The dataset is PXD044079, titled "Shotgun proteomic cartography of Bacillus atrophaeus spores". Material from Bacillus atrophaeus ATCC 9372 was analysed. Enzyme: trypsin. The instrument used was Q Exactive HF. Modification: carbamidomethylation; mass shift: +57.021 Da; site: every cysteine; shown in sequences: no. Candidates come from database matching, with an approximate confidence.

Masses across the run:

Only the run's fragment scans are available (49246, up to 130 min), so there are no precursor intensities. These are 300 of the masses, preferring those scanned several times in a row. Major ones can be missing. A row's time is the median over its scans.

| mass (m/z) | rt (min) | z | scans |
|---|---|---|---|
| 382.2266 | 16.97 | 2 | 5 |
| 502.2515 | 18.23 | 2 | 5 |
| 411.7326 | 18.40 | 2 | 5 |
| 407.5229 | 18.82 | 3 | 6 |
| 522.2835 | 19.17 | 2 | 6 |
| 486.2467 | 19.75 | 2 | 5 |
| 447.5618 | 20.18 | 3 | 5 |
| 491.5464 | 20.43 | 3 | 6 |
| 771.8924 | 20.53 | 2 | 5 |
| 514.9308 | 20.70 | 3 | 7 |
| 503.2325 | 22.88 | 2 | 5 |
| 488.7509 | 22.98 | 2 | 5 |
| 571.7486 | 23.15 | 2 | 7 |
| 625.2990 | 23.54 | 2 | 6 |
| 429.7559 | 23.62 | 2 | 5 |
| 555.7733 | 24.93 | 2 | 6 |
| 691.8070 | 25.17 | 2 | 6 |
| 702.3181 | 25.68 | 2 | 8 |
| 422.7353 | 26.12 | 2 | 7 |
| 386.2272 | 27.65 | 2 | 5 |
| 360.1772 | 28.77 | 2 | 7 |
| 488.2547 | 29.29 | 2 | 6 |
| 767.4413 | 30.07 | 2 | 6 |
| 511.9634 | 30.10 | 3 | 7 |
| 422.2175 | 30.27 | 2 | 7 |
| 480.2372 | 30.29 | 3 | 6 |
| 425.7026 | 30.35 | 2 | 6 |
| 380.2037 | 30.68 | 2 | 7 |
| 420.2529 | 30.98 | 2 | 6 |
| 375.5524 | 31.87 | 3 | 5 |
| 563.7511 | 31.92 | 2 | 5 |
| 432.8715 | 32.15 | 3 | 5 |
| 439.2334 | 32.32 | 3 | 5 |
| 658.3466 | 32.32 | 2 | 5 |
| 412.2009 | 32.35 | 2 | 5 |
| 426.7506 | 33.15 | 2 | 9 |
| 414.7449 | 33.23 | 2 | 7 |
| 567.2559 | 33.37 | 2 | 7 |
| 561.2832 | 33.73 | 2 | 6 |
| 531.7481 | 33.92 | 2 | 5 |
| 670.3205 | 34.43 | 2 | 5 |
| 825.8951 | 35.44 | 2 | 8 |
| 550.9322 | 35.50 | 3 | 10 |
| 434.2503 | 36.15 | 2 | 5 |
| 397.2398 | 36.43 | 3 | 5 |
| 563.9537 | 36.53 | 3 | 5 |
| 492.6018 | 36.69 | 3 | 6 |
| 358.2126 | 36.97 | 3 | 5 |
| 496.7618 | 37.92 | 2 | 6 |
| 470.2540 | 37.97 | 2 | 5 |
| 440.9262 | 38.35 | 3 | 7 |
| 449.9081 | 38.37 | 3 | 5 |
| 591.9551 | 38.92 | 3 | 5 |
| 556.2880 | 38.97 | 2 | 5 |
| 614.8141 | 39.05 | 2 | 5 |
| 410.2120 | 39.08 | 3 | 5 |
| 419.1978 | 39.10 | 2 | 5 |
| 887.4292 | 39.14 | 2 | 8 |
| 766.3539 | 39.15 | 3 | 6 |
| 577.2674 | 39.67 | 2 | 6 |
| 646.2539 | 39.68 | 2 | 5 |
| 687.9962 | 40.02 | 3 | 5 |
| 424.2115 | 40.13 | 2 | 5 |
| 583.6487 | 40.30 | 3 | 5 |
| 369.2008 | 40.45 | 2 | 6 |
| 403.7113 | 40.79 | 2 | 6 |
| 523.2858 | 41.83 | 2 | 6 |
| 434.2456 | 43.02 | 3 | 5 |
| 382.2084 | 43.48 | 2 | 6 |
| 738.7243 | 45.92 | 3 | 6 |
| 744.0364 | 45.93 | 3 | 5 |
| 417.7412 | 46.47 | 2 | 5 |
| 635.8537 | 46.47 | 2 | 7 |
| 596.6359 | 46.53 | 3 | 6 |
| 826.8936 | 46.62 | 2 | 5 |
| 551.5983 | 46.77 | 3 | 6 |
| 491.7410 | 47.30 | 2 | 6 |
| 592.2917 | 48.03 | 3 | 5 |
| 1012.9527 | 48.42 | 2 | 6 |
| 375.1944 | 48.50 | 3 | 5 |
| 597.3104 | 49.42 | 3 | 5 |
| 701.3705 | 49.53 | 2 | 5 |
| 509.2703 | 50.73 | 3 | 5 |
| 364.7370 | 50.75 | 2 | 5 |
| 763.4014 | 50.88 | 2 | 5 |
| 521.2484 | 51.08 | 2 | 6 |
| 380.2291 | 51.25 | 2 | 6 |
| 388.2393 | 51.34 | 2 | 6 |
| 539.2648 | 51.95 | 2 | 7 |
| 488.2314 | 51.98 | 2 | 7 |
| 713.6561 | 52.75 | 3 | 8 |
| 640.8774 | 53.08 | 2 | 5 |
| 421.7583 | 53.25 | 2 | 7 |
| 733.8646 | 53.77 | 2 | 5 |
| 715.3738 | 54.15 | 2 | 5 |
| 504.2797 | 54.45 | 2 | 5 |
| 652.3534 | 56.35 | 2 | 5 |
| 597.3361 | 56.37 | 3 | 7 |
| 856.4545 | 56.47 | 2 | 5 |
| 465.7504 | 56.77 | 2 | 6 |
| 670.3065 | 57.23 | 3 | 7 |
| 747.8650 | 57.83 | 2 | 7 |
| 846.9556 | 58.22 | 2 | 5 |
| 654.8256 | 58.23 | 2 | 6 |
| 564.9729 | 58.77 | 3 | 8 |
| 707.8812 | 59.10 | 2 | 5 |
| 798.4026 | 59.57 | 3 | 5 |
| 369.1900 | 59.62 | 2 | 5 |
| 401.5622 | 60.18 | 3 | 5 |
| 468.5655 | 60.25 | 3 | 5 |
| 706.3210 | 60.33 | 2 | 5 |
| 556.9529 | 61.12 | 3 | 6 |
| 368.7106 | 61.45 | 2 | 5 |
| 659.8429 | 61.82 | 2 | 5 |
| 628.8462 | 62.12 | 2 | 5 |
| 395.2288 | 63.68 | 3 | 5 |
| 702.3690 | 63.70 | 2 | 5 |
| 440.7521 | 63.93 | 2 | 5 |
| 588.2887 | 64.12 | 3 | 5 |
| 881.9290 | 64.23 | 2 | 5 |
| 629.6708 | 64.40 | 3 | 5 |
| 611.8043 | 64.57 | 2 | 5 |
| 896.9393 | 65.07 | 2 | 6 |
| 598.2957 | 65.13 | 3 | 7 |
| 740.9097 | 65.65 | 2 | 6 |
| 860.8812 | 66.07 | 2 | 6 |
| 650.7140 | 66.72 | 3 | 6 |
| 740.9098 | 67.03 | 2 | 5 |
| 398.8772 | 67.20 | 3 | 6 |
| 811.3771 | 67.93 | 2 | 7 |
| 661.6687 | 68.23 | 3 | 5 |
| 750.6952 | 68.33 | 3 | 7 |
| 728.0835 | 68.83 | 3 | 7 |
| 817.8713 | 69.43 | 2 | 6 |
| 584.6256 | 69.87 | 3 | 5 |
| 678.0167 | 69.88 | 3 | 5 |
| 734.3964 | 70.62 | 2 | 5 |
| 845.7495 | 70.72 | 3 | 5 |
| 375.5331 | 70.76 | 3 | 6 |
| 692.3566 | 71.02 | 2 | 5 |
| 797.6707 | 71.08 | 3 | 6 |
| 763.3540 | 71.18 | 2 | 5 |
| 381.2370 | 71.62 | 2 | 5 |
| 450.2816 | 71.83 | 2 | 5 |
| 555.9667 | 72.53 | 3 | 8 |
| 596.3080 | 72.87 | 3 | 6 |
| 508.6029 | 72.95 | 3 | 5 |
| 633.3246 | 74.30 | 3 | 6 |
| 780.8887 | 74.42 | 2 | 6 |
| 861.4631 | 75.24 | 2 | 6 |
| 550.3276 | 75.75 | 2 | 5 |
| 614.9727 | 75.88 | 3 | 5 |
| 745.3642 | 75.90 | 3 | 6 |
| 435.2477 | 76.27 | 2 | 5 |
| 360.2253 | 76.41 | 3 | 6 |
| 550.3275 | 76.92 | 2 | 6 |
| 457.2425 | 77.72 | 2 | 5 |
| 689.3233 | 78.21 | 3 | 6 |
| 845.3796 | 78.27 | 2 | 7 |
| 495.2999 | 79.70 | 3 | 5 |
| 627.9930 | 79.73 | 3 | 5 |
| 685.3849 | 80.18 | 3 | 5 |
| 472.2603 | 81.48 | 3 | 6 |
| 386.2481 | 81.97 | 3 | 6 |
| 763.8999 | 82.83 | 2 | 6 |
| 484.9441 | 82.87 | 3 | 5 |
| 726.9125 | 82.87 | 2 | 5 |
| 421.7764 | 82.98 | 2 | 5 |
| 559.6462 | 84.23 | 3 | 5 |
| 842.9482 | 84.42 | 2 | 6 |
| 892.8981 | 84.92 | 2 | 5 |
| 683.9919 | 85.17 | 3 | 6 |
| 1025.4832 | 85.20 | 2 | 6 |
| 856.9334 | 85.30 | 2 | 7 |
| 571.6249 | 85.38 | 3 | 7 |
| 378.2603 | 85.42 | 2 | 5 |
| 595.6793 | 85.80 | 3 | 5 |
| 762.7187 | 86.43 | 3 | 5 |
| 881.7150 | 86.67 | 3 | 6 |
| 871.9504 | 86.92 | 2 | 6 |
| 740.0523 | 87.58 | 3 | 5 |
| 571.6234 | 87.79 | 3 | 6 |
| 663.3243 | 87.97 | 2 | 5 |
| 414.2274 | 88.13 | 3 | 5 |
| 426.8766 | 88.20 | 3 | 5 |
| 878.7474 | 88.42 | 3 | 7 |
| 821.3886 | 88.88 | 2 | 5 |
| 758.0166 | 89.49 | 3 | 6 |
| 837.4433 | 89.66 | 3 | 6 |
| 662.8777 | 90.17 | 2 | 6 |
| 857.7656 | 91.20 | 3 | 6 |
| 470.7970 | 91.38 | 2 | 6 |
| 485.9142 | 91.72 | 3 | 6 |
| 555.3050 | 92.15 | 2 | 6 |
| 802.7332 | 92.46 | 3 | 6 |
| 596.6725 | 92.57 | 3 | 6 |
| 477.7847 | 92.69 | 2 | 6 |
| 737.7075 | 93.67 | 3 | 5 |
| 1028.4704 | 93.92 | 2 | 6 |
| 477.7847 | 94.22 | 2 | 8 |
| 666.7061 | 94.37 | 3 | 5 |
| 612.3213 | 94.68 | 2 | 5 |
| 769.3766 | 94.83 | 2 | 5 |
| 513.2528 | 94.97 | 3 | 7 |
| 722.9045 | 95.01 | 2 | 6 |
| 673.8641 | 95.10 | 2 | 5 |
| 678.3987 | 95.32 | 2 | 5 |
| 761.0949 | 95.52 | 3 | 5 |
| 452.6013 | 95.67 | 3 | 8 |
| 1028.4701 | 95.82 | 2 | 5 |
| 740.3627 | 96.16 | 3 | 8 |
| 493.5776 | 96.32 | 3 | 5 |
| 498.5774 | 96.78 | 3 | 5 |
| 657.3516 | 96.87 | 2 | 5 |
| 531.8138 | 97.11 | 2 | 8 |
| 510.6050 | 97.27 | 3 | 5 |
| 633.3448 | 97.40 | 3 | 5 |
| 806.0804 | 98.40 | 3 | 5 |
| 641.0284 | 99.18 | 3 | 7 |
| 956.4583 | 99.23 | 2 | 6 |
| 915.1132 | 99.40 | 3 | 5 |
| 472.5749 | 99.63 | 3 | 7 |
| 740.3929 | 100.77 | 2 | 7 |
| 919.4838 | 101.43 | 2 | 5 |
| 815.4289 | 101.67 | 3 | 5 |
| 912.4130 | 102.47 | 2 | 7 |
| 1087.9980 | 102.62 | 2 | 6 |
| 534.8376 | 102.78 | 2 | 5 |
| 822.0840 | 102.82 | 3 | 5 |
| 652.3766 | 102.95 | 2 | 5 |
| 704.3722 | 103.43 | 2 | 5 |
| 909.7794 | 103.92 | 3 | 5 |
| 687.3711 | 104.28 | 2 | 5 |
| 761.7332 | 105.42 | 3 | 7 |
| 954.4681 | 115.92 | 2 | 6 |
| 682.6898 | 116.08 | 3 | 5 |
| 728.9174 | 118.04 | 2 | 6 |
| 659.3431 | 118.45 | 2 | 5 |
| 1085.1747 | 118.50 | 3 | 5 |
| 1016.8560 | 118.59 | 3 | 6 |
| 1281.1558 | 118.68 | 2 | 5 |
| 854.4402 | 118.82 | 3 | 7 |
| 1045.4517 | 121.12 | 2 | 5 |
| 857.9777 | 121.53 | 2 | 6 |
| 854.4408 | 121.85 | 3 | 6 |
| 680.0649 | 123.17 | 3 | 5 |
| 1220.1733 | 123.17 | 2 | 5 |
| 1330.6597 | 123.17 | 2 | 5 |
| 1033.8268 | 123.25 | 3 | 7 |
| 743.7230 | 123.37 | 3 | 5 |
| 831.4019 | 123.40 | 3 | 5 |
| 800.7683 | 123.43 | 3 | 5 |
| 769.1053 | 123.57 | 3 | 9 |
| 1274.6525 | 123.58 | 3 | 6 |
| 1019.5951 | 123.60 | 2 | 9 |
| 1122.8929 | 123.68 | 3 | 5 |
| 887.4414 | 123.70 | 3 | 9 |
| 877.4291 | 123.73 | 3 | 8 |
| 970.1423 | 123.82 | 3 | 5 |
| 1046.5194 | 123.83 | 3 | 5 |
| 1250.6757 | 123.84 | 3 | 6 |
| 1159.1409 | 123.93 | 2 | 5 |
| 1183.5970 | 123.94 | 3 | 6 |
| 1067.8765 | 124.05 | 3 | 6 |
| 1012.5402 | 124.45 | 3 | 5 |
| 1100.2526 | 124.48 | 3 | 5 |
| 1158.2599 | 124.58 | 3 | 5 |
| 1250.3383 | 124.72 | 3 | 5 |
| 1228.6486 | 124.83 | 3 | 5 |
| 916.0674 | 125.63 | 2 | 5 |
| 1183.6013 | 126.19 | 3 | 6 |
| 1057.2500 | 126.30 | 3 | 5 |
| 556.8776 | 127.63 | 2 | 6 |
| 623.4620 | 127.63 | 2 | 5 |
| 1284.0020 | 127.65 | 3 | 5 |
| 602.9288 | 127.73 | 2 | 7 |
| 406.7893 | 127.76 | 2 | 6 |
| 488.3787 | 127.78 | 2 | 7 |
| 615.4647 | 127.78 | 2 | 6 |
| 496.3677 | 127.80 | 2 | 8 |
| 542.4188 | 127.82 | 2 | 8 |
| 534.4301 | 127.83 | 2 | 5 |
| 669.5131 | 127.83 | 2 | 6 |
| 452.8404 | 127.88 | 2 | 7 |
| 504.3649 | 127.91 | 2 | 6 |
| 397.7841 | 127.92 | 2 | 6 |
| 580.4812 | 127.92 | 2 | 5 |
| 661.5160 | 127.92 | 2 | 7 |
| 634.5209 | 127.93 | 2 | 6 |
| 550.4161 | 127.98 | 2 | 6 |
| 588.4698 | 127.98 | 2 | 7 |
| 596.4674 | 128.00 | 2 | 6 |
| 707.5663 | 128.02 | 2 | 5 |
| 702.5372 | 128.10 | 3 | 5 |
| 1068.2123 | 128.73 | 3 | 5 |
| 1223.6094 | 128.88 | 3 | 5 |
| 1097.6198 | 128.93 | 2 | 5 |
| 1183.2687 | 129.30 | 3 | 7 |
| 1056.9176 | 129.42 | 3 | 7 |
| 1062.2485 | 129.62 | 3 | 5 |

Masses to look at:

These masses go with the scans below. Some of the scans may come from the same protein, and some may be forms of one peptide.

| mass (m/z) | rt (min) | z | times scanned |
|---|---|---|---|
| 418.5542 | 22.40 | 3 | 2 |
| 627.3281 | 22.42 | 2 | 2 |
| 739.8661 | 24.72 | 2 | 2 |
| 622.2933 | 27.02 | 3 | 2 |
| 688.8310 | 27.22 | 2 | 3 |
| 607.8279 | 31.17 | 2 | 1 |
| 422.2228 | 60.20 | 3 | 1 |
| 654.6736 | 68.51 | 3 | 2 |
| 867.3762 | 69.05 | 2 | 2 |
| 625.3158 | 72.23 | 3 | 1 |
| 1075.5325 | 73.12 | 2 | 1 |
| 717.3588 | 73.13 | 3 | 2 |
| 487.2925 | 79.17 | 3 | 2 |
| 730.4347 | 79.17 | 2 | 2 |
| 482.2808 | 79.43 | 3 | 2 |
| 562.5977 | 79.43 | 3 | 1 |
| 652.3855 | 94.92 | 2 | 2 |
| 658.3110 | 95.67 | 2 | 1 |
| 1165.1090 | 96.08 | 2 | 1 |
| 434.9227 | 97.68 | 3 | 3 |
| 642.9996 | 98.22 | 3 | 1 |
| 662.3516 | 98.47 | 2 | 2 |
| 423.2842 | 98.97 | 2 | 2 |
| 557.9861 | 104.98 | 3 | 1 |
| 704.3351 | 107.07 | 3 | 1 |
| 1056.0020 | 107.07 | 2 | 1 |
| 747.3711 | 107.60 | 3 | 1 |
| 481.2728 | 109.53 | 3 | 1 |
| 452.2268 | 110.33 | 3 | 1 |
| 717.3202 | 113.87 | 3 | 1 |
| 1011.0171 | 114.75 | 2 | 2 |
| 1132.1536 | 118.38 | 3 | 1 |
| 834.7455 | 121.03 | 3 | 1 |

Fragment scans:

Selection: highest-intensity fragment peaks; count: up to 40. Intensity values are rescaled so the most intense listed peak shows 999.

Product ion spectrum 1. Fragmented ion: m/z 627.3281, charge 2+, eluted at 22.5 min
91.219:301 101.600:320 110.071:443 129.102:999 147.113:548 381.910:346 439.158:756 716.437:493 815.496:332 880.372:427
Proposed sequence: GDHEVNDIKVK
Conf.: good
From: Proline--tRNA ligase (proS, A0ABN3Z888)
Annotation: 129.102 (y1-18) | 439.158 (b4) | 147.113 (y1) | 716.437 (y6) | 110.071 (immonium H) | 880.372 (b8) | 815.496 (y7)

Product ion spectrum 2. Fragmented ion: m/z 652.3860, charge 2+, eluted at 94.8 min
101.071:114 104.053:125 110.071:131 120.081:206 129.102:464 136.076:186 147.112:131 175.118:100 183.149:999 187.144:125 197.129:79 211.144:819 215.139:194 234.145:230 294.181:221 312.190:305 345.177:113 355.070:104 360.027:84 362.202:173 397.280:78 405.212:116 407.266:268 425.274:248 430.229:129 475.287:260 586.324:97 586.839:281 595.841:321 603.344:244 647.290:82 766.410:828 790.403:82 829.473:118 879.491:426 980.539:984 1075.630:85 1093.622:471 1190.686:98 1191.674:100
Proposed sequence: LPLTLYQIQSK
Conf.: firm
From: Proline--tRNA ligase (proS, A0ABN3Z888)
Annotation: 183.149 (a2) | 980.539 (y8) | 766.410 (y6) | 211.144 (b2) | 1093.622 (y9) | 129.102 (y1-18) | 879.491 (y7) | 595.841 (y10^2) | 312.190 (int(PLT)) | 586.839 (y10-18^2) | 407.266 (b4-18) | 475.287 (y4) | 425.274 (b4) | 603.344 (y5) | 234.145 (y2) | 294.181 (int(PLT-18)) | 215.139 (int(LT)) | 136.076 (immonium Y) | 362.202 (y3) | 147.112 (y1) | 187.144 (int(LT-28)) | 829.473 (b7) | 405.212 (int(LYQ)) | 101.071 (immonium Q) | 345.177 (y3-17) | 1190.686 (y10) | 586.324 (y5-17) | 197.129 (int(LT-18)) | 397.280 (a4)

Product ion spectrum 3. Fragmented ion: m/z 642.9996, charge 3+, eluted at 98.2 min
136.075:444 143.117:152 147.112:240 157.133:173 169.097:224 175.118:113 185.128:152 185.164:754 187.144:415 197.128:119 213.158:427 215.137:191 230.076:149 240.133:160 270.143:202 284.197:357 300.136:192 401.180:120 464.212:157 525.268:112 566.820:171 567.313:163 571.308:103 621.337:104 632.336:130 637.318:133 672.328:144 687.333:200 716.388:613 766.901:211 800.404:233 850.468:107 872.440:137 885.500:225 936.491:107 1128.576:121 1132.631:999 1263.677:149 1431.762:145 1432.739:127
Proposed sequence: NDAQKELAEKLYETFK
Conf.: good
From: Proline--tRNA ligase (proS, A0ABN3Z888)
Annotation: 136.075 (immonium Y) | 147.112 (y1) | 800.404 (y6) | 687.333 (y5) | 230.076 (b2) | 637.318 (p-17^3) | 1128.576 (y9) | 621.337 (y10^2)
Likely interfering peptide: IVAITPAMPVGSKLEGFAK [z=3] - 213.158 (b2) | 284.197 (b3) | 1132.631 (y11) | 1263.677 (y12) | 1431.762 (y14)

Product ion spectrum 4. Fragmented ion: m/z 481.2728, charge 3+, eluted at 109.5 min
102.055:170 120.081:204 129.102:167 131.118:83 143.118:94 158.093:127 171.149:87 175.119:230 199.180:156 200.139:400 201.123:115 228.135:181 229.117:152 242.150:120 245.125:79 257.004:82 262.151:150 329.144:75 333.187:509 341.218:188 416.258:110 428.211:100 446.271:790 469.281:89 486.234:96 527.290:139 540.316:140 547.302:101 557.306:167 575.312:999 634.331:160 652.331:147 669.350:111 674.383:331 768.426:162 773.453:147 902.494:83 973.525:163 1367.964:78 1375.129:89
Proposed sequence: NLLQAEVVELASR
Conf.: firm
From: Proline--tRNA ligase (proS, A0ABN3Z888)
Annotation: 575.312 (y5) | 446.271 (y4) | 333.187 (y3) | 200.139 (a2) | 674.383 (y6) | 175.119 (y1) | 341.218 (b3) | 228.135 (b2) | 102.055 (immonium E) | 557.306 (y5-18) | 973.525 (y9) | 768.426 (b7) | 229.117 (int(EV)) | 262.151 (y2) | 773.453 (y7) | 652.331 (b6-17) | 540.316 (b5) | 158.093 (y1-17) | 242.150 (int(LQ)) | 201.123 (int(EV-28)) | 669.350 (b6) | 428.211 (int(QAEV)) | 469.281 (b4) | 902.494 (y8) | 245.125 (y2-17) | 329.144 (int(QAE))

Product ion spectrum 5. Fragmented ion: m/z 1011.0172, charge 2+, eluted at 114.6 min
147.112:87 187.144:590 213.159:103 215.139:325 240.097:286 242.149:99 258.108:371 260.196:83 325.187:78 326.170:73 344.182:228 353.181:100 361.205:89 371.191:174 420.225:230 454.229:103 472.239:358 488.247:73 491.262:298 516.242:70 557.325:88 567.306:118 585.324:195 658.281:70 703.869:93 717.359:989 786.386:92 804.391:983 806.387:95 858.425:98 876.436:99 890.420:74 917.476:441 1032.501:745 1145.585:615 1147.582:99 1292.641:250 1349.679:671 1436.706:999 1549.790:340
Proposed sequence: TIEQLSGFLDISPEACIK
Conf.: firm
From: Proline--tRNA ligase (proS, A0ABN3Z888)
Annotation: 1436.706 (y13) | 717.359 (y6) | 804.391 (y7) | 1032.501 (y9) | 1349.679 (y12) | 1145.585 (y10) | 187.144 (a2) | 917.476 (y8) | 258.108 (int(EQ)) | 472.239 (b4) | 1549.790 (y14) | 215.139 (b2) | 491.262 (y4) | 240.097 (int(EQ-18)) | 1292.641 (y11) | 420.225 (y3) | 344.182 (b3) | 585.324 (b5) | 371.191 (int(IEQ)) | 454.229 (b4-18) | 353.181 (int(IEQ-18)) | 242.149 (int(QL)) | 876.436 (b8) | 858.425 (b8-18) | 786.386 (y7-18) | 557.325 (a5) | 147.112 (y1) | 260.196 (y2) | 326.170 (b3-18)

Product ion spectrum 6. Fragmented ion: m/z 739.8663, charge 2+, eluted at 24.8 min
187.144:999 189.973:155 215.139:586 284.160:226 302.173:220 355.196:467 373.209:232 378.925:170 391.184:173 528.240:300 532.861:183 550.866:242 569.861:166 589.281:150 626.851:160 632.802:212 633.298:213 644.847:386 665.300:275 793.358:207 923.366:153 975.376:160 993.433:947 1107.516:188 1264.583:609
Proposed sequence: TLSAIAEQHHDEK
Conf.: firm
From: Proline--tRNA ligase (proS, A0ABN3Z888)
Annotation: 187.144 (a2) | 993.433 (y8) | 1264.583 (y11) | 215.139 (b2) | 355.196 (b4-18) | 528.240 (y4) | 665.300 (y5) | 373.209 (b4) | 284.160 (b3-18) | 302.173 (b3) | 633.298 (y11^2+i) | 632.802 (y11^2) | 793.358 (y6) | 391.184 (y3) | 589.281 (y10^2)

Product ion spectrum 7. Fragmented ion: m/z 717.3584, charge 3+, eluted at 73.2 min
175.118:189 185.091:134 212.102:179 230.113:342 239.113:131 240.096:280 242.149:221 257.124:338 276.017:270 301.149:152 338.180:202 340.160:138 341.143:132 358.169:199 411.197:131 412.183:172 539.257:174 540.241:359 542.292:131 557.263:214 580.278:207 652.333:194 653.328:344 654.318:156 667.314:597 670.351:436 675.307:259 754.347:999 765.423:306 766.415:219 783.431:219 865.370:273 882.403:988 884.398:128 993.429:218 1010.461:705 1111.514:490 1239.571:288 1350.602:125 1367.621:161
Proposed sequence: QTAQQLIQQTQQSSNQYR
Conf.: firm
From: AMP-dependent synthetase and ligase (BATR1942_17805, A0ABM5M2V0)
Annotation: 754.347 (y6) | 882.403 (y7) | 1010.461 (y8) | 667.314 (y5) | 1111.514 (y9) | 670.351 (b6) | 540.241 (b5-17) | 653.328 (b6-17) | 230.113 (b2) | 257.124 (int(QQ)) | 765.423 (b7-18) | 1239.571 (y10) | 865.370 (y7-17) | 675.307 (y11-18^2) | 242.149 (int(QL)) | 783.431 (b7) | 766.415 (b7-17) | 993.429 (y8-17) | 557.263 (b5) | 580.278 (y4) | 338.180 (y2) | 358.169 (int(QQT)) | 652.333 (b6-18) | 175.118 (y1) | 212.102 (b2-18) | 539.257 (b5-18) | 412.183 (b4-17) | 1367.621 (y11) | 301.149 (b3) | 340.160 (int(QQT-18)) | 411.197 (b4-18) | 1350.602 (y11-17)

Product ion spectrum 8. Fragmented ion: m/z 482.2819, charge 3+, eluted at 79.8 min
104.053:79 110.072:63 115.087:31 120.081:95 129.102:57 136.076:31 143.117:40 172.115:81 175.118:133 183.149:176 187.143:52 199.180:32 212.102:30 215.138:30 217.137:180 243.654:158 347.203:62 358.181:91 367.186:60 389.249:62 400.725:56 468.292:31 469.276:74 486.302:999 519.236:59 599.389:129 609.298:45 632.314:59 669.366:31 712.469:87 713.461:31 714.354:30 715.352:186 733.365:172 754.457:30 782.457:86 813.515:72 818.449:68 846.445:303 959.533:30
Proposed sequence: M[+15.9949]RQSLTLIPTLR
Conf.: firm
From: Proline--tRNA ligase (proS, A0ABN3Z888)
Annotation: 486.302 (y4) | 846.445 (b7) | 715.352 (b6-18) | 733.365 (b6) | 243.654 (y4^2) | 175.118 (y1) | 599.389 (y5) | 358.181 (b6-18^2) | 712.469 (y6) | 104.053 (immonium M) | 469.276 (y4-17) | 813.515 (y7) | 818.449 (a7) | 389.249 (y3) | 367.186 (b6^2) | 519.236 (b4) | 632.314 (b5) | 187.143 (int(LT-28)) | 669.366 (b6-64) | 468.292 (y4-18) | 959.533 (b8) | 215.138 (int(LT))

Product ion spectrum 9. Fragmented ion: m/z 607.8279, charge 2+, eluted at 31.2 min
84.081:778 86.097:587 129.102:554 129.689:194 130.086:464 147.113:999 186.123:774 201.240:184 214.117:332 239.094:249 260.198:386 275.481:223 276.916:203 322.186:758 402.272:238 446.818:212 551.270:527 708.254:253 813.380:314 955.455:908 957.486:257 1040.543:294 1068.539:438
Proposed sequence: NVNVDRDAAIK
Conf.: good
From: Proline--tRNA ligase (proS, A0ABN3Z888)
Annotation: 147.113 (y1) | 955.455 (b9) | 84.081 (immonium K-17) | 186.123 (a2) | 86.097 (immonium L/I) | 129.102 (y1-18) | 130.086 (y1-17) | 1068.539 (b10) | 260.198 (y2) | 214.117 (b2) | 813.380 (b7) | 1040.543 (a10) | 402.272 (y4)

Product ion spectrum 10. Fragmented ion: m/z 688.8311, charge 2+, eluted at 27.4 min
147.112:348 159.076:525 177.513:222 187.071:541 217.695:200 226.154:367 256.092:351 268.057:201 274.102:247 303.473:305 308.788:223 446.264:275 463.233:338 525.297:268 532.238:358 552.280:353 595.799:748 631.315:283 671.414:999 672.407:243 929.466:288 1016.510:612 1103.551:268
Proposed sequence: DASSSEEPKGLEK
Conf.: firm
From: Proline--tRNA ligase (proS, A0ABN3Z888)
Annotation: 671.414 (y6) | 595.799 (y11^2) | 1016.510 (y9) | 187.071 (b2) | 159.076 (a2) | 226.154 (int(PK)) | 552.280 (y10^2) | 256.092 (b3-18) | 147.112 (y1) | 631.315 (y12^2) | 446.264 (y4) | 1103.551 (y10) | 274.102 (b3)

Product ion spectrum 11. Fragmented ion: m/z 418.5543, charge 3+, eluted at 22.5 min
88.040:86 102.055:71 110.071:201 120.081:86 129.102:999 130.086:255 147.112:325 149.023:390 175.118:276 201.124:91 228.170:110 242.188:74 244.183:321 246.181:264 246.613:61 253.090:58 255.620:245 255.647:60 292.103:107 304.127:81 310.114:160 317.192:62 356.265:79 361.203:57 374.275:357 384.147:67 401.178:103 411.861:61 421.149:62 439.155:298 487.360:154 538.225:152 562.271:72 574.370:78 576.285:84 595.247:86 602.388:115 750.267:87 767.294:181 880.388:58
Proposed sequence: GDHEVNDIKVK
Conf.: firm
From: Proline--tRNA ligase (proS, A0ABN3Z888)
Annotation: 129.102 (y1-18) | 374.275 (y3) | 147.112 (y1) | 244.183 (y4^2) | 439.155 (b4) | 246.181 (y2) | 130.086 (y1-17) | 110.071 (immonium H) | 767.294 (b7) | 310.114 (b3) | 487.360 (y4) | 538.225 (b5) | 602.388 (y5) | 228.170 (y2-18) | 292.103 (b3-18) | 750.267 (b7-17) | 88.040 (immonium D) | 356.265 (y3-18) | 242.188 (int(IK)) | 102.055 (immonium E) | 384.147 (b7^2) | 421.149 (b4-18) | 253.090 (int(DH)) | 361.203 (y9^3)

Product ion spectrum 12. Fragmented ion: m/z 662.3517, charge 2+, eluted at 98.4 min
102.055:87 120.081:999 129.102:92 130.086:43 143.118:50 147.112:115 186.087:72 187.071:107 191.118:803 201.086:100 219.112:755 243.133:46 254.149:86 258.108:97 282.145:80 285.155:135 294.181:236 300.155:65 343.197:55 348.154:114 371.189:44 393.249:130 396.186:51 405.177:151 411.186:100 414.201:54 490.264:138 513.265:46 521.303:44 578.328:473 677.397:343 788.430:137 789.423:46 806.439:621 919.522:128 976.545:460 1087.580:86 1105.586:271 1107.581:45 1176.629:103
Proposed sequence: FAEGIEVGQVFK
Conf.: firm
From: Proline--tRNA ligase (proS, A0ABN3Z888)
Annotation: 120.081 (immonium F) | 191.118 (a2) | 219.112 (b2) | 806.439 (y7) | 578.328 (y5) | 976.545 (y9) | 677.397 (y6) | 1105.586 (y10) | 294.181 (y2) | 405.177 (b4) | 788.430 (y7-18) | 285.155 (int(VGQ)) | 393.249 (y3) | 919.522 (y8) | 147.112 (y1) | 348.154 (b3) | 187.071 (int(EG)) | 1176.629 (y11) | 201.086 (int(AE)) | 258.108 (int(AEG)) | 129.102 (y1-18) | 102.055 (immonium E) | 1087.580 (y10-18) | 282.145 (int(EGI-18)) | 186.087 (int(GQ)) | 300.155 (int(EGI)) | 414.201 (int(EVGQ)) | 243.133 (int(IE)) | 371.189 (int(AEGI)) | 521.303 (y4) | 130.086 (y1-17)

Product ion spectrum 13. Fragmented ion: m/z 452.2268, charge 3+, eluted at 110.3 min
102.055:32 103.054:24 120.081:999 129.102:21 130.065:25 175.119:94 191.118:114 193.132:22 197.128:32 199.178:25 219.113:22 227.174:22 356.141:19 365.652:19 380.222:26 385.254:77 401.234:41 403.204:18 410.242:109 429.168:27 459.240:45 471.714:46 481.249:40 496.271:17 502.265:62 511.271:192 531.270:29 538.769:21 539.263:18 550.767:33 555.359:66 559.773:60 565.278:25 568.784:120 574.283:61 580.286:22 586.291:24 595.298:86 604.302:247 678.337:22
Proposed sequence: FADSDLIGLPIR, carrying a calcium ion in place of two protons (+37.947 Da) at an undetermined site
Conf.: good
From: Proline--tRNA ligase (proS, A0ABN3Z888)
Annotation: 120.081 (immonium F) | 604.302 (y11^2) | 511.271 (y9^2) | 568.784 (y10^2) | 191.118 (a2) | 175.119 (y1) | 595.298 (y11-18^2) | 385.254 (y3) | 555.359 (y5) | 502.265 (y9-18^2) | 559.773 (y10-18^2) | 459.240 (y8-17^2) | 199.178 (int(LI-28)) | 193.132 (y3^2) | 219.113 (b2) | 227.174 (int(LI)) | 403.204 (y11^3)

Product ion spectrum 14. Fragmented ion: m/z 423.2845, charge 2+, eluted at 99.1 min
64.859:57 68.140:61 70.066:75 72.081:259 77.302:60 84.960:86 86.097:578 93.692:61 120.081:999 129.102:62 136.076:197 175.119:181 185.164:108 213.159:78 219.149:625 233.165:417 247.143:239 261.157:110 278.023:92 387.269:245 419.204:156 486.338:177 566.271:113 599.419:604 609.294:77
Proposed sequence: FVLVLVR
Conf.: firm
From: Proline--tRNA ligase (proS, A0ABN3Z888)
Annotation: 120.081 (immonium F) | 219.149 (a2) | 599.419 (y5) | 86.097 (immonium L/I) | 72.081 (immonium V) | 387.269 (y3) | 247.143 (b2) | 175.119 (y1) | 486.338 (y4) | 185.164 (int(VL-28)) | 213.159 (int(VL))

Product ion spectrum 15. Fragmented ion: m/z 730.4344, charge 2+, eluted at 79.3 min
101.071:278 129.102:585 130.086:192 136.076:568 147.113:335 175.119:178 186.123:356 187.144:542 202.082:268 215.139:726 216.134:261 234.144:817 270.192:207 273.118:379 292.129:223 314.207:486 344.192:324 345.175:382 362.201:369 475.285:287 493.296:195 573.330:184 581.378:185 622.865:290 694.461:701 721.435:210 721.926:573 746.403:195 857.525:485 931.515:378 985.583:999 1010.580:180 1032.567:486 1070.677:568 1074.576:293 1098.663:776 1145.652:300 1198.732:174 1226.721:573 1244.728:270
Compared with scan 2, the neutral mass is about 156.10 Da heavier. The peaks in common include that scan's y1, y2, y3 and y4. Shifted by that mass: scan 2's b4 to 581.378 (b5 here), b7 to 985.583 (b8 here).
Proposed sequence: RLPLTLYQIQSK
Conf.: firm
From: Proline--tRNA ligase (proS, A0ABN3Z888)
Annotation: 985.583 (b8) | 234.144 (y2) | 1098.663 (b9) | 215.139 (int(LT)) | 694.461 (b6) | 129.102 (y1-18) | 1226.721 (b10) | 721.926 (p-17^2) | 1070.677 (a9) | 136.076 (immonium Y) | 187.144 (int(LT-28)) | 857.525 (b7) | 345.175 (y3-17) | 362.201 (y3) | 147.113 (y1) | 344.192 (y3-18) | 475.285 (y4) | 101.071 (immonium Q) | 216.134 (y2-18) | 292.129 (int(YQ)) | 721.435 (p-18^2) | 270.192 (b2) | 493.296 (b8^2) | 130.086 (y1-17) | 581.378 (b5) | 1198.732 (a10)

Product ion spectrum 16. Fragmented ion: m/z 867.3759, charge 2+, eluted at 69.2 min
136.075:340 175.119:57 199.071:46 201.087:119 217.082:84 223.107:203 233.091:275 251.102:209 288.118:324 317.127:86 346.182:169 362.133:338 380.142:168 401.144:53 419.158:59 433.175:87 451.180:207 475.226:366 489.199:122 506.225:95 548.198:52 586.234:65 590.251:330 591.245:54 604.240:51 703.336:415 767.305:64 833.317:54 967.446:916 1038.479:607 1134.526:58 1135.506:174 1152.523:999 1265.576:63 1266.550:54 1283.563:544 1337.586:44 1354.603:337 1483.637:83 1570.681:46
Proposed sequence: YSEAMNATYLDENGR
Conf.: firm
From: Proline--tRNA ligase (proS, A0ABN3Z888)
Annotation: 1152.523 (y10) | 967.446 (y8) | 1038.479 (y9) | 1283.563 (y11) | 703.336 (y6) | 475.226 (y4) | 136.075 (immonium Y) | 362.133 (b3-18) | 1354.603 (y12) | 590.251 (y5) | 288.118 (int(SEA)) | 233.091 (b2-18) | 251.102 (b2) | 451.180 (b4) | 223.107 (a2) | 1135.506 (y10-17) | 346.182 (y3) | 380.142 (b3) | 201.087 (int(EA)) | 433.175 (b4-18) | 317.127 (int(AMN)) | 217.082 (int(SE)) | 1483.637 (y13) | 767.305 (b7) | 419.158 (int(SEAM)) | 1134.526 (y10-18) | 175.119 (y1) | 1266.550 (y11-17) | 1570.681 (y14) | 199.071 (int(SE-18)) | 1337.586 (y12-17)

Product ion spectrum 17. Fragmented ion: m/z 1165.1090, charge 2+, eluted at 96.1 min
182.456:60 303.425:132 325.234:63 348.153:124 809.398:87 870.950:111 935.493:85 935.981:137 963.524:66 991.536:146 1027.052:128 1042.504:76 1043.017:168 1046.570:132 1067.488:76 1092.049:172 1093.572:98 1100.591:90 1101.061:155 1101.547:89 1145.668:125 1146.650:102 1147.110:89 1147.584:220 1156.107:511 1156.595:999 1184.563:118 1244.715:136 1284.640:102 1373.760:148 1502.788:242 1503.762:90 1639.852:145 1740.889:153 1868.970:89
Proposed sequence: EFALGATHEEVVTSLVRDEVK
Conf.: firm
From: Proline--tRNA ligase (proS, A0ABN3Z888)
Annotation: 1156.595 (p-17^2) | 1156.107 (p-18^2) | 1502.788 (y13) | 1092.049 (b20^2) | 1740.889 (y15) | 1373.760 (y12) | 991.536 (y18^2) | 1639.852 (y14) | 1244.715 (y11) | 1046.570 (y9) | 1027.052 (y19^2) | 1145.668 (y10) | 348.153 (b3) | 1184.563 (b11) | 870.950 (y15^2) | 1100.591 (y20^2) | 1868.970 (y17) | 809.398 (b8-18) | 1067.488 (b10-18) | 1042.504 (b19^2)

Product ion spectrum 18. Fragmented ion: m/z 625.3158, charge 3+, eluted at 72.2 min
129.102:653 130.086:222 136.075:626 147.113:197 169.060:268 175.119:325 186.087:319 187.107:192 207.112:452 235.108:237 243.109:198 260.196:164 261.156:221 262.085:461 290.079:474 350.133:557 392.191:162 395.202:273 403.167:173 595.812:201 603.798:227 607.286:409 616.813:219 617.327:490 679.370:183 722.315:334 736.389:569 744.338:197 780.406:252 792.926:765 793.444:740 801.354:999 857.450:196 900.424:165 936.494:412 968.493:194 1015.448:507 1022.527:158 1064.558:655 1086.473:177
Proposed sequence: CELNVRPVIADSGAMGGK
Conf.: firm
From: Proline--tRNA ligase (proS, A0ABN3Z888)
Annotation: 792.926 (y16^2) | 1064.558 (b9-17) | 129.102 (y1-18) | 736.389 (y15^2) | 290.079 (b2) | 262.085 (a2) | 607.286 (y7) | 722.315 (y8) | 130.086 (y1-17) | 261.156 (y3) | 147.113 (y1) | 857.450 (y17^2) | 968.493 (b8) | 187.107 (y2-17) | 679.370 (y14^2) | 403.167 (b3) | 392.191 (y4)

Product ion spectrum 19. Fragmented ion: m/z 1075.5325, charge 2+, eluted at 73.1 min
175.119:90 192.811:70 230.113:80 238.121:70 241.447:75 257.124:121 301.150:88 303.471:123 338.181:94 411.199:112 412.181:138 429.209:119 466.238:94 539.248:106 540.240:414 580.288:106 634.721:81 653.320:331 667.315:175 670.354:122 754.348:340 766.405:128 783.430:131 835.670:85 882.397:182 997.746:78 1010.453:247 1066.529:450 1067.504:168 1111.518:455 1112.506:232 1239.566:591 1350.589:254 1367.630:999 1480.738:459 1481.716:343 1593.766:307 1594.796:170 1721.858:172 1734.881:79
Same neutral mass as scan 7, at another charge and at about the same time. Recurring here: scan 7's y4, y5, y6, y7, y8, y9, y10 and y11.
Proposed sequence: QTAQQLIQQTQQSSNQYR
Conf.: firm
From: AMP-dependent synthetase and ligase (BATR1942_17805, A0ABM5M2V0)
Annotation: 1367.630 (y11) | 1239.566 (y10) | 1480.738 (y12) | 1111.518 (y9) | 1066.529 (p-18^2) | 540.240 (b5-17) | 754.348 (y6) | 653.320 (b6-17) | 1350.589 (y11-17) | 1010.453 (y8) | 882.397 (y7) | 667.315 (y5) | 1721.858 (y14) | 412.181 (b4-17) | 783.430 (b7) | 766.405 (b7-17) | 670.354 (b6) | 257.124 (int(QQ)) | 429.209 (b4) | 411.199 (b4-18) | 539.248 (b5-18) | 580.288 (y4) | 338.181 (y2) | 466.238 (y3) | 175.119 (y1) | 301.150 (b3) | 230.113 (b2)

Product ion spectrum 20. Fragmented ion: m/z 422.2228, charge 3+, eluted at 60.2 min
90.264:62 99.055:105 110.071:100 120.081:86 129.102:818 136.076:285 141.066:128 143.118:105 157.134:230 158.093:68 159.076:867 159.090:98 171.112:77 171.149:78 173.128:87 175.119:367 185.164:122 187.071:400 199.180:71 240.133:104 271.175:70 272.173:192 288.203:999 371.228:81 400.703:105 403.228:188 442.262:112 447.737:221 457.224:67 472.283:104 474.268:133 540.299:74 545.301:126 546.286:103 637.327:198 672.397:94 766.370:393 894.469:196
Proposed sequence: DAAIKEYADLR
Conf.: firm
From: Proline--tRNA ligase (proS, A0ABN3Z888)
Annotation: 288.203 (y2) | 159.076 (a2) | 187.071 (b2) | 766.370 (y6) | 175.119 (y1) | 136.076 (immonium Y) | 447.737 (y7^2) | 637.327 (y5) | 894.469 (y7) | 403.228 (y3) | 474.268 (y4) | 442.262 (int(AIKE)) | 371.228 (int(IKE)) | 271.175 (y2-17) | 158.093 (y1-17)

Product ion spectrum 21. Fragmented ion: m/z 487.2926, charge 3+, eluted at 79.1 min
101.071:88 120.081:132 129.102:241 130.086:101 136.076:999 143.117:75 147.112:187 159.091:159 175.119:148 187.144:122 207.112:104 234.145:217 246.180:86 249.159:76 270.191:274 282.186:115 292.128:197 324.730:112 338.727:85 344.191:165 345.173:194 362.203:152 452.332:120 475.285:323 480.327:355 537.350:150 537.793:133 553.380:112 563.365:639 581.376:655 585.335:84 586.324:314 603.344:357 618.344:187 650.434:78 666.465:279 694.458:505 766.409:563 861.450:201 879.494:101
Same neutral mass as scan 15, in a different charge state and at about the same time. Shared peaks include that scan's b2, b5, b6, y1, y2, y3 and y4.
Proposed sequence: RLPLTLYQIQSK
Conf.: firm
From: Proline--tRNA ligase (proS, A0ABN3Z888)
Annotation: 136.076 (immonium Y) | 581.376 (b5) | 563.365 (b5-18) | 766.409 (y6) | 694.458 (b6) | 603.344 (y5) | 480.327 (b4) | 475.285 (y4) | 586.324 (y5-17) | 666.465 (a6) | 270.191 (b2) | 129.102 (y1-18) | 234.145 (y2) | 292.128 (int(YQ)) | 345.173 (y3-17) | 147.112 (y1) | 344.191 (y3-18) | 362.203 (y3) | 175.119 (b3-18^2) | 452.332 (a4) | 282.186 (b5-18^2) | 553.380 (a5) | 130.086 (y1-17) | 879.494 (y7) | 101.071 (immonium Q) | 338.727 (b6-18^2) | 585.335 (y5-18)

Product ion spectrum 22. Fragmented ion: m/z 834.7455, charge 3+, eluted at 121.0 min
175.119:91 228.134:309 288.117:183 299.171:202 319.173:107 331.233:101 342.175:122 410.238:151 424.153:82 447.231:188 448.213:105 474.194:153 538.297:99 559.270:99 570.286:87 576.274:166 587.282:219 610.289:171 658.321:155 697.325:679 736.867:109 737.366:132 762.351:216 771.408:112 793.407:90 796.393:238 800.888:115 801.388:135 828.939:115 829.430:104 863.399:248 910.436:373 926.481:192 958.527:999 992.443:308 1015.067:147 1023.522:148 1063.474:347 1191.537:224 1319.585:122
Proposed sequence: INAVEMLMPALQQAETWQESGR
Conf.: firm
From: Proline--tRNA ligase (proS, A0ABN3Z888)
Annotation: 1063.474 (y9) | 228.134 (b2) | 992.443 (y8) | 863.399 (y7) | 1191.537 (y10) | 762.351 (y6) | 299.171 (b3) | 576.274 (y5) | 658.321 (b6) | 410.238 (int(PALQ)) | 801.388 (y14^2+i) | 1319.585 (y11) | 800.888 (y14^2) | 771.408 (b7) | 319.173 (y3) | 448.213 (y4) | 538.297 (int(PALQQ)) | 175.119 (y1)
Likely interfering peptide: TGEWLPNQTLEDIREYLIAIK [z=3] - 288.117 (b3) | 331.233 (y3) | 474.194 (b4) | 587.282 (b5)

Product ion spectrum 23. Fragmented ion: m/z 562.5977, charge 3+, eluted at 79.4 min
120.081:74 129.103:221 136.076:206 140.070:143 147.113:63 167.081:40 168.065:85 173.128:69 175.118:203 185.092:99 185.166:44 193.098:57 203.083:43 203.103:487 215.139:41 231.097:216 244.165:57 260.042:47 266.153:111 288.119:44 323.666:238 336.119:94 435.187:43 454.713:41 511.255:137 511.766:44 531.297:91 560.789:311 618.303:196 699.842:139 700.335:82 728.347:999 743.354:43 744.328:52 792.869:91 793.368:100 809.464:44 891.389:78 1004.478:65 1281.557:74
Proposed sequence: TEGYDVLFDDRAER
Conf.: firm
From: Proline--tRNA ligase (proS, A0ABN3Z888)
Annotation: 728.347 (y12^2) | 203.103 (a2) | 560.789 (y9^2) | 323.666 (y5^2) | 231.097 (b2) | 136.076 (immonium Y) | 175.118 (y1) | 618.303 (y10^2) | 699.842 (y11^2) | 511.255 (y8^2) | 266.153 (y4^2) | 793.368 (y13^2+i) | 336.119 (int(GYD)) | 531.297 (y4) | 792.869 (y13^2) | 891.389 (y7-17) | 120.081 (immonium F) | 1004.478 (y8-17) | 744.328 (y6-17) | 288.119 (b3) | 435.187 (int(GYDV)) | 454.713 (y7^2)

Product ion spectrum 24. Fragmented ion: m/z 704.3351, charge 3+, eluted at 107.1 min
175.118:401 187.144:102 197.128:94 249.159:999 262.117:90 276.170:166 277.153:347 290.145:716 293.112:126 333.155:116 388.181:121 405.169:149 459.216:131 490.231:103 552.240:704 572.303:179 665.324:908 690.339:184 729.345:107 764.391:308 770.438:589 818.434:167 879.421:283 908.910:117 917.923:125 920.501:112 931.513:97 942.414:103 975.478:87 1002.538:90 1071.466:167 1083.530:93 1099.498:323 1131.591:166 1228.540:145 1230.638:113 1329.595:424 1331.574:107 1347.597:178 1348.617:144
Proposed sequence: LYETFKTEGYDVLFDDR
Conf.: firm
From: Proline--tRNA ligase (proS, A0ABN3Z888)
Annotation: 249.159 (a2) | 665.324 (y5) | 290.145 (y2) | 552.240 (y4) | 1329.595 (y11) | 175.118 (y1) | 277.153 (b2) | 1099.498 (y9) | 764.391 (y6) | 879.421 (y7) | 1347.597 (b11) | 276.170 (int(FK)) | 405.169 (y3) | 1228.540 (y10) | 293.112 (int(YE)) | 917.923 (y15^2) | 388.181 (b3-18) | 908.910 (y15-18^2) | 729.345 (y12^2)

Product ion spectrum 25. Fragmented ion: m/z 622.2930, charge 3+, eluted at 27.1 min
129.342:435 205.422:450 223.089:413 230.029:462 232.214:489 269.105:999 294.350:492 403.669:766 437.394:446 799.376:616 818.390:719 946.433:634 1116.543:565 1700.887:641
Proposed sequence: MHNTQHGLQQLNQCR
Conf.: good
From: AMP-dependent synthetase and ligase (BATR1942_17805, A0ABM5M2V0)
Annotation: 269.105 (b2) | 403.669 (b7^2) | 818.390 (y6) | 1116.543 (y9)

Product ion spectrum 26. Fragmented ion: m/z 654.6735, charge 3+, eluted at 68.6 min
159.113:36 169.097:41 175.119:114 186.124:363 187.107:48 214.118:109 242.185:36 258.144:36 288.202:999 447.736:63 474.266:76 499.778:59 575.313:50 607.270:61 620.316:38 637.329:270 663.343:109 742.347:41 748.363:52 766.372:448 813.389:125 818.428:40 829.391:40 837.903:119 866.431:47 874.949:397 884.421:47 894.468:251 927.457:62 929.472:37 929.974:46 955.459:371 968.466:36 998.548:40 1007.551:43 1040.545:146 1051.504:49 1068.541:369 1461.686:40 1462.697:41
Compared with scan 20, the neutral mass is about 697.35 Da heavier. Recurring here: scan 20's y1, y2, y4, y5, y6, y7 and y7^2. Shifted by that mass: that scan's b2 to 884.421 (b8 here).
Proposed sequence: NVNVDRDAAIKEYADLR
Conf.: firm
From: Proline--tRNA ligase (proS, A0ABN3Z888)
Annotation: 288.202 (y2) | 766.372 (y6) | 874.949 (y15^2) | 955.459 (b9) | 1068.541 (b10) | 186.124 (a2) | 637.329 (y5) | 894.468 (y7) | 1040.545 (a10) | 813.389 (b7) | 837.903 (b15^2) | 175.119 (y1) | 214.118 (b2) | 663.343 (b12^2) | 474.266 (y4) | 447.736 (y7^2) | 927.457 (a9) | 748.363 (y6-18) | 575.313 (y10^2) | 884.421 (b8) | 866.431 (y15-17^2) | 1007.551 (y8) | 829.391 (b15-17^2) | 258.144 (int(KE)) | 242.185 (int(IK))

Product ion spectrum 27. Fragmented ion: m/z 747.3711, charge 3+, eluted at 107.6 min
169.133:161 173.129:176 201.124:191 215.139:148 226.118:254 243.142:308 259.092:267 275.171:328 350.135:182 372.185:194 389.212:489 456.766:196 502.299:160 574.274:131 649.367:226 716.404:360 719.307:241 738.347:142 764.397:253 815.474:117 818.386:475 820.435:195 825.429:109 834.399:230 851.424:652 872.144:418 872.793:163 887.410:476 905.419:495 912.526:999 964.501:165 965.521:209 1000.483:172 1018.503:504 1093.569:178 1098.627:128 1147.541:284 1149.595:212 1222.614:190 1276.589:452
Proposed sequence: KTGESSEVSIEELSDFINKQ
Conf.: firm
From: Proline--tRNA ligase (proS, A0ABN3Z888)
Annotation: 851.424 (y7) | 1018.503 (b10) | 905.419 (b9) | 389.212 (y3) | 887.410 (b9-18) | 818.386 (b8) | 1276.589 (b12) | 275.171 (y2) | 243.142 (y4-17^2) | 1147.541 (b11) | 259.092 (int(EE)) | 764.397 (y6) | 719.307 (b7) | 834.399 (y7-17) | 649.367 (y5) | 372.185 (y3-17) | 201.124 (int(SI)) | 1222.614 (y10) | 350.135 (int(SDF)) | 1093.569 (y9) | 173.129 (int(SI-28)) | 1000.483 (b10-18) | 964.501 (y8) | 502.299 (y4) | 574.274 (b11^2)

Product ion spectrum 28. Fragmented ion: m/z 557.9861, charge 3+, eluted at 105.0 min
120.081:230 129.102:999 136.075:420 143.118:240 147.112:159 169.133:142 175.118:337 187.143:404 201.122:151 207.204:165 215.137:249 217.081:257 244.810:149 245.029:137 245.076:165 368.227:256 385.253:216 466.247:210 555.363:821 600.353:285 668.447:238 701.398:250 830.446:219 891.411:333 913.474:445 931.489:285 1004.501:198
Compared with scan 13, this peptide measures about 317.28 Da heavier. Recurring here: that scan's y1, y3 and y5.
Proposed sequence: AGVKFADSDLIGLPIR
Conf.: good
From: Proline--tRNA ligase (proS, A0ABN3Z888)
Annotation: 555.363 (y5) | 175.118 (y1) | 891.411 (b9) | 368.227 (y3-17) | 668.447 (y6) | 120.081 (immonium F) | 385.253 (y3) | 1004.501 (b10)

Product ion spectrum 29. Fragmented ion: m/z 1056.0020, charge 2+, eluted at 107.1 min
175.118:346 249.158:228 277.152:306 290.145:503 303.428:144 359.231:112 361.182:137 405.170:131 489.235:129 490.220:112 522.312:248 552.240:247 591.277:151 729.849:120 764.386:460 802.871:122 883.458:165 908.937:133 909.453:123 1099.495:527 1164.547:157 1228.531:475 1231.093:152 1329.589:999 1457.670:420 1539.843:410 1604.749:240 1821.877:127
Same neutral mass as scan 24, in a different charge state and at about the same time. Shared peaks include scan 24's y1, y2, y3, y4, y6, y9, y10 and y11.
Proposed sequence: LYETFKTEGYDVLFDDR
Conf.: firm
From: Proline--tRNA ligase (proS, A0ABN3Z888)
Annotation: 1329.589 (y11) | 1099.495 (y9) | 290.145 (y2) | 1228.531 (y10) | 764.386 (y6) | 1457.670 (y12) | 175.118 (y1) | 277.152 (b2) | 552.240 (y4) | 1604.749 (y13) | 249.158 (a2) | 883.458 (b7) | 908.937 (y15-18^2) | 405.170 (y3) | 489.235 (b4-18) | 1821.877 (b15) | 802.871 (y13^2)

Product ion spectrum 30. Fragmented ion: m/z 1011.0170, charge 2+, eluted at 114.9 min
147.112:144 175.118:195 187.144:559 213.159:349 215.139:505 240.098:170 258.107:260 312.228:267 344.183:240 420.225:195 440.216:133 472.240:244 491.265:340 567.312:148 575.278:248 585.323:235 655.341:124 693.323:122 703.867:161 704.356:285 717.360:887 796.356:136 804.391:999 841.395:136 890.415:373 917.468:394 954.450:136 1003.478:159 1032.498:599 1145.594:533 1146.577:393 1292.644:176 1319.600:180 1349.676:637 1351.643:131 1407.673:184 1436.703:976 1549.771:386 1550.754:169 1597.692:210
Same precursor as scan 5 and at about the same time. Shared peaks include that scan's y7, y8, y9, y10, y11, y12, y13 and y14.
Proposed sequence: TIEQLSGFLDISPEACIK
Conf.: firm
From: Proline--tRNA ligase (proS, A0ABN3Z888)
Annotation: 804.391 (y7) | 1436.703 (y13) | 717.360 (y6) | 1349.676 (y12) | 1032.498 (y9) | 187.144 (a2) | 1145.594 (y10) | 215.139 (b2) | 917.468 (y8) | 1549.771 (y14) | 491.265 (y4) | 258.107 (int(EQ)) | 472.240 (b4) | 344.183 (b3) | 585.323 (b5) | 420.225 (y3) | 1292.644 (y11) | 240.098 (int(EQ-18)) | 567.312 (b5-18) | 147.112 (y1) | 655.341 (b6-17)

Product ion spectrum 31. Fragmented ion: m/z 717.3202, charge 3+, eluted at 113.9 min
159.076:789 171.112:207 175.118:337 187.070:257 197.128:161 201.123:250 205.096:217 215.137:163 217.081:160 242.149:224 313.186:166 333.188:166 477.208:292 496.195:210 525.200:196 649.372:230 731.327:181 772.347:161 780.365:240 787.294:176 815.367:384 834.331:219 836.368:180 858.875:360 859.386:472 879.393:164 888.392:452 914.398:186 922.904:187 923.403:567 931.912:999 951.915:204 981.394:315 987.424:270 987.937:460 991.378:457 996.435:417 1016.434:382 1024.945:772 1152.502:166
Proposed sequence: no peptide assigned

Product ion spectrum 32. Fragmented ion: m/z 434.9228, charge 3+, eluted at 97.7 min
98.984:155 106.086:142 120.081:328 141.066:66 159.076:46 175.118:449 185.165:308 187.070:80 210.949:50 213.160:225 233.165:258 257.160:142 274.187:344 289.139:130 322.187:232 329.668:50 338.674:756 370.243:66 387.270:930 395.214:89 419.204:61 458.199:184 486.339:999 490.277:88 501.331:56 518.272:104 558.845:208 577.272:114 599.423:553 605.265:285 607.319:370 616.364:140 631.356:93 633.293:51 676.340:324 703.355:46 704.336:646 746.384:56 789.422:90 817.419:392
Relative to scan 14, this peptide measures about 457.19 Da heavier. Recurring here: that scan's y1, y3, y4 and y5. Moved by the same mass: scan 14's b2 to 704.336 (b6 here).
Proposed sequence: ADDRFVLVLVR
Conf.: firm
From: Proline--tRNA ligase (proS, A0ABN3Z888)
Annotation: 486.339 (y4) | 387.270 (y3) | 704.336 (b6) | 599.423 (y5) | 175.118 (y1) | 817.419 (b7) | 274.187 (y2) | 120.081 (immonium F) | 676.340 (a6) | 185.165 (int(VL-28)) | 605.265 (b5) | 213.160 (int(VL)) | 558.845 (y9^2) | 458.199 (b4) | 257.160 (y2-17) | 616.364 (y10^2) | 577.272 (a5) | 518.272 (int(DRFV)) | 789.422 (a7) | 187.070 (b2) | 370.243 (y3-17) | 419.204 (int(DRF)) | 501.331 (y8^2) | 159.076 (a2)

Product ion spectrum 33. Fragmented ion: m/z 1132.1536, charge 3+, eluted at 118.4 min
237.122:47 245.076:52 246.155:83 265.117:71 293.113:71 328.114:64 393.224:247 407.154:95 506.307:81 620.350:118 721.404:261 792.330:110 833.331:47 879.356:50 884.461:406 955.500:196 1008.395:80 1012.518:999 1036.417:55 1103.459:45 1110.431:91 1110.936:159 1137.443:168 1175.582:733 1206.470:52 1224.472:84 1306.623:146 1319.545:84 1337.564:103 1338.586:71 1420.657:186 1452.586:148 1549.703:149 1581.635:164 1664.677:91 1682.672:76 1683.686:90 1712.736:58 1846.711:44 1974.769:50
Proposed sequence: DAYSFHASEESLDETYENMYGAYTNIFAR
Conf.: firm
From: Proline--tRNA ligase (proS, A0ABN3Z888)
Annotation: 1012.518 (y9) | 1175.582 (y10) | 884.461 (y7) | 721.404 (y6) | 393.224 (y3) | 955.500 (y8) | 1420.657 (y12) | 1137.443 (b10) | 1581.635 (b14) | 1110.936 (b19^2+i) | 1549.703 (y13) | 1452.586 (b13) | 1306.623 (y11) | 620.350 (y5) | 792.330 (b7) | 1337.564 (b12) | 407.154 (int(YEN)) | 1664.677 (b15-18) | 1110.431 (b19^2) | 1683.686 (b15+i) | 1319.545 (b12-18) | 1224.472 (b11) | 246.155 (y2) | 506.307 (y4) | 1008.395 (b9) | 1682.672 (b15) | 265.117 (int(TY)) | 293.113 (int(YE)) | 1036.417 (b18-17^2) | 245.076 (int(DE)) | 1206.470 (b11-18) | 1974.769 (b17) | 879.356 (b8) | 237.122 (int(TY-28))

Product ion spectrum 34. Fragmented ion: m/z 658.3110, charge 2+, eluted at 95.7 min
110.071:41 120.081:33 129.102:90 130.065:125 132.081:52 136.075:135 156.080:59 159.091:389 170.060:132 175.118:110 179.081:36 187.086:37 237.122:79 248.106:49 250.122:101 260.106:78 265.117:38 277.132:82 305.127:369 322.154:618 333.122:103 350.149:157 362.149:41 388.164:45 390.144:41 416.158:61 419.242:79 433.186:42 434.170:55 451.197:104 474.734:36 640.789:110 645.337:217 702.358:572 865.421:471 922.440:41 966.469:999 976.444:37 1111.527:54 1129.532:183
Proposed sequence: WYTYGPELMR
Conf.: firm
From: Proline--tRNA ligase (proS, A0ABN3Z888)
Annotation: 966.469 (y8) | 322.154 (a2) | 702.358 (y6) | 865.421 (y7) | 159.091 (immonium W) | 645.337 (y5) | 1129.532 (y9) | 350.149 (b2) | 136.075 (immonium Y) | 175.118 (y1) | 451.197 (b3) | 237.122 (int(YT-28)) | 419.242 (y3) | 1111.527 (y9-18) | 433.186 (b3-18) | 265.117 (int(YT)) | 474.734 (y8-18^2)

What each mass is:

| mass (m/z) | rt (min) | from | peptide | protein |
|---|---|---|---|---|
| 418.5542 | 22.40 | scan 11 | GDHEVNDIKVK | proS |
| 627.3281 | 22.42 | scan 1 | GDHEVNDIKVK | proS |
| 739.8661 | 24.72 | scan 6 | TLSAIAEQHHDEK | proS |
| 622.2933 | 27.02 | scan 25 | MHNTQHGLQQLNQCR | AMP-dependent synthetase and ligase (A0ABM5M2V0) |
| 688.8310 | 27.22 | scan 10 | DASSSEEPKGLEK | proS |
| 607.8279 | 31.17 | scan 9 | NVNVDRDAAIK | proS |
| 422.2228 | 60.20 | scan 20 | DAAIKEYADLR | proS |
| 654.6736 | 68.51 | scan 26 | NVNVDRDAAIKEYADLR | proS |
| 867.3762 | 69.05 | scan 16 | YSEAMNATYLDENGR | proS |
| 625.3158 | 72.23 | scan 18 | CELNVRPVIADSGAMGGK | proS |
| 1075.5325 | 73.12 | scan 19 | QTAQQLIQQTQQSSNQYR | AMP-dependent synthetase and ligase (A0ABM5M2V0) |
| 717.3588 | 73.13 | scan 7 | QTAQQLIQQTQQSSNQYR | AMP-dependent synthetase and ligase (A0ABM5M2V0) |
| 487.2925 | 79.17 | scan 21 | RLPLTLYQIQSK | proS |
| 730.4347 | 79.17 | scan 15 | RLPLTLYQIQSK | proS |
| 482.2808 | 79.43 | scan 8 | M[+15.9949]RQSLTLIPTLR | proS |
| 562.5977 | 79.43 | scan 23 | TEGYDVLFDDRAER | proS |
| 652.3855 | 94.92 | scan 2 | LPLTLYQIQSK | proS |
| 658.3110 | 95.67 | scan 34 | WYTYGPELMR | proS |
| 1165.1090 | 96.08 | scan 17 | EFALGATHEEVVTSLVRDEVK | proS |
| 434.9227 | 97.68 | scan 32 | ADDRFVLVLVR | proS |
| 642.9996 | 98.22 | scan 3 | NDAQKELAEKLYETFK | proS |
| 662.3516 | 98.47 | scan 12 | FAEGIEVGQVFK | proS |
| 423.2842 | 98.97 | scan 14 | FVLVLVR | proS |
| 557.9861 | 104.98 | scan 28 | AGVKFADSDLIGLPIR | proS |
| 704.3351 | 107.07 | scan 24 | LYETFKTEGYDVLFDDR | proS |
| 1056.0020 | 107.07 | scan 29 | LYETFKTEGYDVLFDDR | proS |
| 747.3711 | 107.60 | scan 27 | KTGESSEVSIEELSDFINKQ | proS |
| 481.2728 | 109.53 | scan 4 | NLLQAEVVELASR | proS |
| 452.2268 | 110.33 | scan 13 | FADSDLIGLPIR with a calcium ion in place of two protons (+37.947 Da); the site is not settled | proS |
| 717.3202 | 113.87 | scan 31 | unassigned | - |
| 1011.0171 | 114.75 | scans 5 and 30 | TIEQLSGFLDISPEACIK | proS |
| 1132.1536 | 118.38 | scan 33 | DAYSFHASEESLDETYENMYGAYTNIFAR | proS |
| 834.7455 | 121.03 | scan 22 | INAVEMLMPALQQAETWQESGR | proS |

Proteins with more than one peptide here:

- Scans 1, 2, 3, 4, 5, 6, 8, 9, 10, 11, 12, 13, 14, 15, 16, 17, 18, 20, 21, 22, 23, 24, 26, 27, 28, 29, 30, 32, 33 and 34: 26 peptides of Proline--tRNA ligase (proS, A0ABN3Z888). These scans cover residues 1-12, 64-95, 103-123, 127-138, 159-205, 242-254, 262-279, 285-319, 369-385, 402-413, 418-432, 448-460, 482-527 and 545-564 of its 564 residues.
- Scans 7, 19 and 25: 2 peptides of AMP-dependent synthetase and ligase (BATR1942_17805, A0ABM5M2V0). These scans cover residues 1-33 of its 117 residues.